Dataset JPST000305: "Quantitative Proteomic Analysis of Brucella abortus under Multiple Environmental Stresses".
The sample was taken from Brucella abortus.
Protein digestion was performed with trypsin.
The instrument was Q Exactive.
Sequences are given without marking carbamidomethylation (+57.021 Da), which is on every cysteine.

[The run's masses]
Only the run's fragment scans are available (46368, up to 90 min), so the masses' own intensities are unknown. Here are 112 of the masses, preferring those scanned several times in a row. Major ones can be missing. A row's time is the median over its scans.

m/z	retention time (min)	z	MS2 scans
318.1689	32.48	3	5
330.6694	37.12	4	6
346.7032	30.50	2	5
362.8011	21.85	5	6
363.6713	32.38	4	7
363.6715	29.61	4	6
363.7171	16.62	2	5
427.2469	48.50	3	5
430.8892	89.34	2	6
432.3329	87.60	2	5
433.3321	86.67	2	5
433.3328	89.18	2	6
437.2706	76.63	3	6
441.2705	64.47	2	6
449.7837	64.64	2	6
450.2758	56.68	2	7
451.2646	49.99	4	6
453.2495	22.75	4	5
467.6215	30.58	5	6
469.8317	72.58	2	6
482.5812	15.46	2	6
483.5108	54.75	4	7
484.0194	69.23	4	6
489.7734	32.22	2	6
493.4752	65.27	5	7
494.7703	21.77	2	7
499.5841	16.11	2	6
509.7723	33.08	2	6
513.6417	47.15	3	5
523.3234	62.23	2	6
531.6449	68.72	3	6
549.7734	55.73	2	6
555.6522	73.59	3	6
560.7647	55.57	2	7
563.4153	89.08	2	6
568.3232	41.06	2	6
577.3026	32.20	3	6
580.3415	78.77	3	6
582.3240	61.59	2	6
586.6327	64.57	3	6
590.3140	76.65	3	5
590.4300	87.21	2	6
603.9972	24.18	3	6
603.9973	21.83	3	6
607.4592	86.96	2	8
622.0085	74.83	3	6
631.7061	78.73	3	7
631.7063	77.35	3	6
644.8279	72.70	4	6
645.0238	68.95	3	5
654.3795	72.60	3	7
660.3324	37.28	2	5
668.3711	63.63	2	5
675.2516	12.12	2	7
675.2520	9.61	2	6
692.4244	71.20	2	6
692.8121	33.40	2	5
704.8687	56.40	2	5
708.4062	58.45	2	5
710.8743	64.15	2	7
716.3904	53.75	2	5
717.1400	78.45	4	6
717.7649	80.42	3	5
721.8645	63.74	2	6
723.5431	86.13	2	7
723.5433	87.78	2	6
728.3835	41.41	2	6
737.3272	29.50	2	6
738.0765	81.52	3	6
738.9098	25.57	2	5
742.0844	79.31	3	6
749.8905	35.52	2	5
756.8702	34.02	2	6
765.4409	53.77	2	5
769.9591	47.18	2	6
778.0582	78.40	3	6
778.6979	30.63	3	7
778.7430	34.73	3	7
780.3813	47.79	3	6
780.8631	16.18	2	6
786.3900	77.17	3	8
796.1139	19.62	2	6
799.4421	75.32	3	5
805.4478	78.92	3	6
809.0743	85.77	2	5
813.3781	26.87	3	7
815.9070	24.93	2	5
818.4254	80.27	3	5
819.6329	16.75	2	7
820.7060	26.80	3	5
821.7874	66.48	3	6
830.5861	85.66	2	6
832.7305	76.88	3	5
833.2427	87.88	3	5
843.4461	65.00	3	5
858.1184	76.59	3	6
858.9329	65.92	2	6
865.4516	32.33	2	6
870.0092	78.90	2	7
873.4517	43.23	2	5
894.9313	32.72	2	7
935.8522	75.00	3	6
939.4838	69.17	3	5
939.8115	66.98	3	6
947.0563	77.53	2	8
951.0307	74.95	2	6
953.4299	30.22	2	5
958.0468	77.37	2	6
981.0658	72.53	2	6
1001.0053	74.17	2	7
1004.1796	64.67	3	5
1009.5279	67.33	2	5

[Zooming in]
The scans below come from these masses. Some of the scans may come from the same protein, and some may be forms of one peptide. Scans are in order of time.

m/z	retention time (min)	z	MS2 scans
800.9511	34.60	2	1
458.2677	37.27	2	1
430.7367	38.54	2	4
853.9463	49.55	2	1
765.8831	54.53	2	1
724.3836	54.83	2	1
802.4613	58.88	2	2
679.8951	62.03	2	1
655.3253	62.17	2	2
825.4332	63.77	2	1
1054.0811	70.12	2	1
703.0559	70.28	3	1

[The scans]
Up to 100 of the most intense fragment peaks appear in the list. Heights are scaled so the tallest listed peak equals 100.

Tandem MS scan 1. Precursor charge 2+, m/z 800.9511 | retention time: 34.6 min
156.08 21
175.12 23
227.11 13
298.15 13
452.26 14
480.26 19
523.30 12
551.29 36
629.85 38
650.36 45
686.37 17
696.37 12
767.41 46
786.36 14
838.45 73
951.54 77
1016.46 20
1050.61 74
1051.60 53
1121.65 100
Match: LGTAHAVLAAHEAIAR 99%
Peak assignments: [(175.12, "y1"), (452.26, "a5"), (480.26, "b5"), (523.30, "a6"), (551.29, "b6"), (629.85, "y12(2+)"), (650.36, "b7"), (696.37, "y6"), (767.41, "y7"), (838.45, "y8"), (951.54, "y9"), (1050.61, "y10"), (1121.65, "y11")]

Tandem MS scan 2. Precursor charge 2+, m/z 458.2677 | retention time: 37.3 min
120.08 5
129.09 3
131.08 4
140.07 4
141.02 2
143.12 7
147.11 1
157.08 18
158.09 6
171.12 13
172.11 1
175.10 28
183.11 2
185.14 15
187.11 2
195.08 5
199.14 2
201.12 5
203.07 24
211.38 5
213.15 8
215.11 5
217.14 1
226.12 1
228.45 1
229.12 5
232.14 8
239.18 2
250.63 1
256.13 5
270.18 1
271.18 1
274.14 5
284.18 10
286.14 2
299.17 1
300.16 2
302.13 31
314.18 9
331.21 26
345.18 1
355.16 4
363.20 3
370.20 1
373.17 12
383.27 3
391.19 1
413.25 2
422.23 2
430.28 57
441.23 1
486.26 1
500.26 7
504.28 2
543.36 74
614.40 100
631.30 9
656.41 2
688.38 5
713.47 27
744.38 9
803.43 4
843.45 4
Match: SDVALVVGR 99%
Peak assignments: [(158.09, "y1-17"), (199.14, "int VV"), (203.07, "b2"), (215.11, "y2-17"), (232.14, "y2"), (274.14, "a3"), (286.14, "int DVA"), (302.13, "b3"), (314.18, "y3-17"), (331.21, "y3"), (345.18, "a4"), (355.16, "b4-18"), (373.17, "b4"), (383.27, "int VALV"), (430.28, "y4"), (486.26, "b5"), (543.36, "y5"), (614.40, "y6"), (713.47, "y7")]

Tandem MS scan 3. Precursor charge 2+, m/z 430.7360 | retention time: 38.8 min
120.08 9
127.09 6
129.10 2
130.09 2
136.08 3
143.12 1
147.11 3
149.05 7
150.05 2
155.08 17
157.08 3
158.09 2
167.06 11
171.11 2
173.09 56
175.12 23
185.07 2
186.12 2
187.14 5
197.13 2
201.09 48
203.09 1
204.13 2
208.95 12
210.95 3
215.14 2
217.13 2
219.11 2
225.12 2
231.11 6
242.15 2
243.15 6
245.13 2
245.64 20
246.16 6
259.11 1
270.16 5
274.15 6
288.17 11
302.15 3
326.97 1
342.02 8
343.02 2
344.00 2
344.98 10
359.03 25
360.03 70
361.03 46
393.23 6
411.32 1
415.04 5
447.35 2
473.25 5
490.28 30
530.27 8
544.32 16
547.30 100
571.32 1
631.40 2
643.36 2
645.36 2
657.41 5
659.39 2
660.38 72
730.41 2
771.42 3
Match: AEIGPFAR 99%
Peak assignments: [(120.08, "imm. F"), (127.09, "int GP-28"), (143.12, "int IG-28"), (155.08, "int GP"), (158.09, "y1-17"), (171.11, "int IG"), (173.09, "a2"), (201.09, "b2"), (217.13, "int PF-28"), (219.11, "int FA"), (245.13, "int PF"), (245.64, "y4(2+)"), (246.16, "y2"), (274.15, "y5(2+)"), (302.15, "int GPF"), (393.23, "y3"), (473.25, "y4-17"), (490.28, "y4"), (530.27, "y5-17"), (547.30, "y5"), (643.36, "y6-17"), (660.38, "y6"), (771.42, "y7-18")]

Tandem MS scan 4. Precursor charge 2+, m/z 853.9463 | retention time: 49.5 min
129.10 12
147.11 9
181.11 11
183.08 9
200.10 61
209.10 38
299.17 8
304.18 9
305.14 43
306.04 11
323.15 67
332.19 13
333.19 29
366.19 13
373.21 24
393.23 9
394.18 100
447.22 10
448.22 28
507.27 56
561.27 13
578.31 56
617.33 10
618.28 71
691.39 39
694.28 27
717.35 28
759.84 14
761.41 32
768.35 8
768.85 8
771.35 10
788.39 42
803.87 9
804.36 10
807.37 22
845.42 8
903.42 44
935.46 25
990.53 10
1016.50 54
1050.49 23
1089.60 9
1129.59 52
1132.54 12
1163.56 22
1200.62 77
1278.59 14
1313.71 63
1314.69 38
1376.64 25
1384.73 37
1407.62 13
Match: GQHALALLDAVGNDNAK 99%
Peak assignments: [(129.10, "y1-18"), (147.11, "y1"), (181.11, "int HA-28"), (209.10, "int HA"), (305.14, "b3-18"), (323.15, "b3"), (332.19, "y3"), (366.19, "a4"), (393.23, "int HALA"), (394.18, "b4"), (447.22, "y4"), (507.27, "b5"), (561.27, "y5"), (578.31, "b6"), (618.28, "y6"), (691.39, "b7"), (717.35, "y7"), (761.41, "y15(2+)"), (771.35, "y8-17"), (788.39, "y8"), (903.42, "y9"), (990.53, "b10"), (1016.50, "y10"), (1089.60, "b11"), (1129.59, "y11"), (1200.62, "y12"), (1313.71, "y13"), (1384.73, "y14")]

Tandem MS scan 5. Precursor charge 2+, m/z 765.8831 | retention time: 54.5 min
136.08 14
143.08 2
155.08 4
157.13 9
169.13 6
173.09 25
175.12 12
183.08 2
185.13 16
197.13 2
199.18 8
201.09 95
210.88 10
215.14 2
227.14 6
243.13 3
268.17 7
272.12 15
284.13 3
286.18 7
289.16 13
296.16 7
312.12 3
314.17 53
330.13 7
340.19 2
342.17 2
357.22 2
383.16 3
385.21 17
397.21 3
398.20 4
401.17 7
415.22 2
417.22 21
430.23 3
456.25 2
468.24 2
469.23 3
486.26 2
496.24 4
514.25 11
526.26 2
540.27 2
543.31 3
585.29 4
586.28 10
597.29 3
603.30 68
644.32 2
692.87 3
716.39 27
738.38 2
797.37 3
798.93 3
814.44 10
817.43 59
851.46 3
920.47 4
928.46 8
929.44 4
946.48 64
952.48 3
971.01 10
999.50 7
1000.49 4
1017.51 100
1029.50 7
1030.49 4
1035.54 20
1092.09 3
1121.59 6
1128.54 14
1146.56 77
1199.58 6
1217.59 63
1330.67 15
Match: AELAEAETIWQNR 99%
Peak assignments: [(157.13, "int LA-28"), (173.09, "a2"), (175.12, "y1"), (183.08, "b2-18"), (185.13, "int LA"), (197.13, "int TI-18"), (201.09, "b2"), (215.14, "int TI"), (243.13, "int EL"), (272.12, "int AEA"), (286.18, "a3"), (289.16, "y2"), (296.16, "b3-18"), (312.12, "int EAE-18"), (314.17, "b3"), (330.13, "int EAE"), (357.22, "a4"), (385.21, "b4"), (401.17, "int AEAE"), (415.22, "int AETI"), (417.22, "y3"), (486.26, "a5"), (496.24, "b5-18"), (514.25, "b5"), (585.29, "b6"), (586.28, "y4-17"), (603.30, "y4"), (716.39, "y5"), (797.37, "b8-18"), (817.43, "y6"), (928.46, "b9"), (929.44, "y7-17"), (946.48, "y7"), (999.50, "y8-18"), (1000.49, "y8-17"), (1017.51, "y8"), (1128.54, "y9-18"), (1146.56, "y9"), (1199.58, "y10-18"), (1217.59, "y10"), (1330.67, "y11")]

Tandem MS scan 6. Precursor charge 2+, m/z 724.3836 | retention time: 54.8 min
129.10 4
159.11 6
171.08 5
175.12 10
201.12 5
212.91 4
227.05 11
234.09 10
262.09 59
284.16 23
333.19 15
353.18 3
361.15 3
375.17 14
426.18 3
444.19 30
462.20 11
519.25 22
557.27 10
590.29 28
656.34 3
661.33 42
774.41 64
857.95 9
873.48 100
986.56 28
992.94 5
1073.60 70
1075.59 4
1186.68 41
Match: TCLSIVLAAGEGTR 99%
Peak assignments: [(175.12, "y1"), (201.12, "int LS"), (234.09, "a2"), (262.09, "b2"), (333.19, "y3"), (361.15, "int CLS"), (375.17, "b3"), (444.19, "b4-18"), (462.20, "b4"), (519.25, "y5"), (557.27, "b5-18"), (590.29, "y6"), (656.34, "b6-18"), (661.33, "y7"), (774.41, "y8"), (873.48, "y9"), (986.56, "y10"), (1073.60, "y11"), (1186.68, "y12")]

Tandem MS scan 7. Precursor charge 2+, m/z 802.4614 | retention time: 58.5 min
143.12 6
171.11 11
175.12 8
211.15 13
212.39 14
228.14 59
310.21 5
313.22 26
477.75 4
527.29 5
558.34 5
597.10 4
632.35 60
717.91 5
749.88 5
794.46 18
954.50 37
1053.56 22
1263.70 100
Match: VAGLPLVCHVVNAVR 99%
Peak assignments: [(143.12, "a2"), (171.11, "b2"), (175.12, "y1"), (211.15, "int LP"), (228.14, "b3"), (310.21, "int PLV"), (477.75, "y8(2+)"), (527.29, "y9(2+)"), (558.34, "y5"), (632.35, "y11(2+)"), (794.46, "y7"), (954.50, "y8"), (1053.56, "y9"), (1263.70, "y11")]

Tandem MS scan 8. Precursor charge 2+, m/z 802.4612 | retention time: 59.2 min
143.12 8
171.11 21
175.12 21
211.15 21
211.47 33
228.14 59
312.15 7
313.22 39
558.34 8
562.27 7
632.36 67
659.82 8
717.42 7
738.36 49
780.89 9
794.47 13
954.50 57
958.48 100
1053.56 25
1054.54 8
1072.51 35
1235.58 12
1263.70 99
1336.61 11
Same precursor as scan 7. Shared peaks include that scan's b3, y1, y5, y7, y8, y9, y11 and y11(2+).
Match: VAGLPLVCHVVNAVR 99%
Peak assignments: [(143.12, "a2"), (171.11, "b2"), (175.12, "y1"), (211.15, "int LP"), (228.14, "b3"), (558.34, "y5"), (632.36, "y11(2+)"), (794.47, "y7"), (954.50, "y8"), (1053.56, "y9"), (1263.70, "y11")]

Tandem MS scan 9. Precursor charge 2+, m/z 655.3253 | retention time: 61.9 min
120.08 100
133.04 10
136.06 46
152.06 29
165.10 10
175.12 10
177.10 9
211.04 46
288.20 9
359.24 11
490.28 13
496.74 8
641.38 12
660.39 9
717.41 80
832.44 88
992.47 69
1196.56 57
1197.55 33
Match: IGFCN[Deamidated]GGLMALR 99%
Peak assignments: [(120.08, "imm. F"), (133.04, "imm. C(cam)"), (175.12, "y1"), (288.20, "y2"), (490.28, "y4"), (496.74, "y9(2+)"), (660.39, "y6"), (717.41, "y7"), (832.44, "y8"), (992.47, "y9"), (1196.56, "y11")]

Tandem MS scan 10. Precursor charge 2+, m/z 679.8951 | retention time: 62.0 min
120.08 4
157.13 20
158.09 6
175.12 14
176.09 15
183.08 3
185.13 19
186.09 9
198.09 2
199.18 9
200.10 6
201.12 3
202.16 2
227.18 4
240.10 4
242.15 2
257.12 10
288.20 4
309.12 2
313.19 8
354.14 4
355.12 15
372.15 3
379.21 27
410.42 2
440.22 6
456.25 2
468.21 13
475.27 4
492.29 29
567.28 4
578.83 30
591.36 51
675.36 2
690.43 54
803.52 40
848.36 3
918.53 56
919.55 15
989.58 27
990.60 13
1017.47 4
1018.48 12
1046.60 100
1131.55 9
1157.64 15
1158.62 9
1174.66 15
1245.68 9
Match: LAQGADLVVIGFR 99%
Peak assignments: [(120.08, "imm. F"), (157.13, "a2"), (158.09, "y1-17"), (175.12, "y1"), (185.13, "b2"), (186.09, "int QG"), (200.10, "int AQ"), (257.12, "int AQG"), (313.19, "b3"), (372.15, "int QGAD"), (379.21, "y3"), (475.27, "y4-17"), (492.29, "y4"), (578.83, "y11-18(2+)"), (591.36, "y5"), (690.43, "y6"), (803.52, "y7"), (918.53, "y8"), (989.58, "y9"), (1046.60, "y10"), (1157.64, "y11-17"), (1174.66, "y11"), (1245.68, "y12")]

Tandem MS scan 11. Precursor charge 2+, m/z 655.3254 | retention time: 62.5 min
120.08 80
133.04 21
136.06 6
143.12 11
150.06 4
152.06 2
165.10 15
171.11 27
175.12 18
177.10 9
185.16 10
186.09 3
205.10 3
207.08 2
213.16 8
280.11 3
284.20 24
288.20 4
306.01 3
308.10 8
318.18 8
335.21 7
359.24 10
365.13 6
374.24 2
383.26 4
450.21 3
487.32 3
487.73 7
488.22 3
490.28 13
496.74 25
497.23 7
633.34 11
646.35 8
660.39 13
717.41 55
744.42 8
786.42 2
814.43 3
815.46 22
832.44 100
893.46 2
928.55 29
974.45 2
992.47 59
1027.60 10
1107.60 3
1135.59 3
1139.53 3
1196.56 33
The same precursor as scan 9. Shared peaks include that scan's y2, y4, y6, y7, y8, y9, y9(2+) and y11.
Match: IGFCN[Deamidated]GGLMALR 99%
Peak assignments: [(120.08, "imm. F"), (133.04, "imm. C(cam)"), (143.12, "a2"), (171.11, "b2"), (175.12, "y1"), (177.10, "int GF-28"), (205.10, "int GF"), (288.20, "y2"), (318.18, "b3"), (359.24, "y3"), (365.13, "int GFC"), (488.22, "y9-17(2+)"), (490.28, "y4"), (496.74, "y9(2+)"), (660.39, "y6"), (717.41, "y7"), (832.44, "y8"), (992.47, "y9"), (1139.53, "y10"), (1196.56, "y11")]

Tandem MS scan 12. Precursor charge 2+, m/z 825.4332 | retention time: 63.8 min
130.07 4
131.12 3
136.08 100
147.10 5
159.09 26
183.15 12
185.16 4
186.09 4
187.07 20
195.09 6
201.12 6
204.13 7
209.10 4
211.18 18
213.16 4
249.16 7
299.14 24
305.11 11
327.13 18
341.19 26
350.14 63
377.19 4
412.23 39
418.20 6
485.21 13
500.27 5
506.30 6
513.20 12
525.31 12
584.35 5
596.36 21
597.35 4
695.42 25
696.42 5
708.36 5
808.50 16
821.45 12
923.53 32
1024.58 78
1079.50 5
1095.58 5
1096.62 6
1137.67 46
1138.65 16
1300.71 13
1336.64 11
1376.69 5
Match: GEYYLTDIVAIAHGK 99%
Peak assignments: [(136.08, "imm. Y"), (185.16, "int IV-28"), (187.07, "b2"), (195.09, "int HG"), (204.13, "y2"), (209.10, "int AH"), (213.16, "int IV"), (299.14, "int YY-28"), (327.13, "int YY"), (341.19, "y3"), (350.14, "b3"), (412.23, "y4"), (485.21, "a4"), (513.20, "b4"), (525.31, "y5"), (596.36, "y6"), (695.42, "y7"), (808.50, "y8"), (923.53, "y9"), (1024.58, "y10"), (1137.67, "y11"), (1300.71, "y12")]

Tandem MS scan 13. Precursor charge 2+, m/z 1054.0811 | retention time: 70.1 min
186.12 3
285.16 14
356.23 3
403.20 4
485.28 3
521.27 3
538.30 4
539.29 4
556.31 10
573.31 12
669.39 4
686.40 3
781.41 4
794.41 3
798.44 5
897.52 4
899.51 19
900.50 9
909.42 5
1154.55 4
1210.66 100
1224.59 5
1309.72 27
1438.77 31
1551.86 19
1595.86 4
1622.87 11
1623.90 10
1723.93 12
Match: GLNVTAIEVPVDNVIGINNR 99%
Peak assignments: [(285.16, "b3"), (403.20, "y3"), (485.28, "b5"), (538.30, "b6-18"), (556.31, "b6"), (573.31, "y5"), (669.39, "b7"), (686.40, "y6"), (781.41, "b8-17"), (798.44, "b8"), (897.52, "b9"), (899.51, "y8"), (1210.66, "y11"), (1309.72, "y12"), (1438.77, "y13"), (1551.86, "y14"), (1622.87, "y15"), (1723.93, "y16")]

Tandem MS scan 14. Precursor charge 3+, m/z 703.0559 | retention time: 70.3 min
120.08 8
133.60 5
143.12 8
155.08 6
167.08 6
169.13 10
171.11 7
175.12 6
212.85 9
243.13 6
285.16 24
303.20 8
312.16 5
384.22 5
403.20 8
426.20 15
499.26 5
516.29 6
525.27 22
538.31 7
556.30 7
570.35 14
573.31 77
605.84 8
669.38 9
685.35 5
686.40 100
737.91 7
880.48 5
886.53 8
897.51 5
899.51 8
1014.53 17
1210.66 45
The same neutral mass as scan 13, in a different charge state and at about the same time. Shared peaks include that scan's b3, b6, b9, y3, y5, y6, y8 and y11.
Match: GLNVTAIEVPVDNVIGINNR 99%
Peak assignments: [(143.12, "a2"), (171.11, "b2"), (175.12, "y1"), (243.13, "int IE"), (285.16, "b3"), (312.16, "int PVD"), (384.22, "b4"), (403.20, "y3"), (426.20, "int PVDN"), (499.26, "y4-17"), (516.29, "y4"), (525.27, "int PVDNV"), (556.30, "b6"), (573.31, "y5"), (605.84, "y11(2+)"), (669.38, "y6-17"), (686.40, "y6"), (880.48, "b9-17"), (897.51, "b9"), (899.51, "y8"), (1014.53, "y9"), (1210.66, "y11")]

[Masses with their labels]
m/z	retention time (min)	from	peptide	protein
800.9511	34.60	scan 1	LGTAHAVLAAHEAIAR	glmU
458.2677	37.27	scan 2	SDVALVVGR	glmU
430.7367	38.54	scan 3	AEIGPFAR	glmU
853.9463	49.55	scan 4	GQHALALLDAVGNDNAK	glmU
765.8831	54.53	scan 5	AELAEAETIWQNR	glmU
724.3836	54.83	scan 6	TCLSIVLAAGEGTR	glmU
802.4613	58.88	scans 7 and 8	VAGLPLVCHVVNAVR	glmU
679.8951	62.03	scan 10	LAQGADLVVIGFR	glmU
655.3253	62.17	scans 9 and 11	IGFCN[Deamidated]GGLMALR	glmU
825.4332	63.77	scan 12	GEYYLTDIVAIAHGK	glmU
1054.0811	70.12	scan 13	GLNVTAIEVPVDNVIGINNR	glmU
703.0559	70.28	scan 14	GLNVTAIEVPVDNVIGINNR	glmU

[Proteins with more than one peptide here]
- Scans 1, 2, 3, 4, 5, 6, 7, 8, 9, 10, 11, 12, 13 and 14: 11 peptides of Bifunctional protein GlmU (glmU, Q577Y2). These scans cover residues 5-18, 30-44, 49-57, 82-97, 124-136, 169-245 and 310-317 of its 454 residues.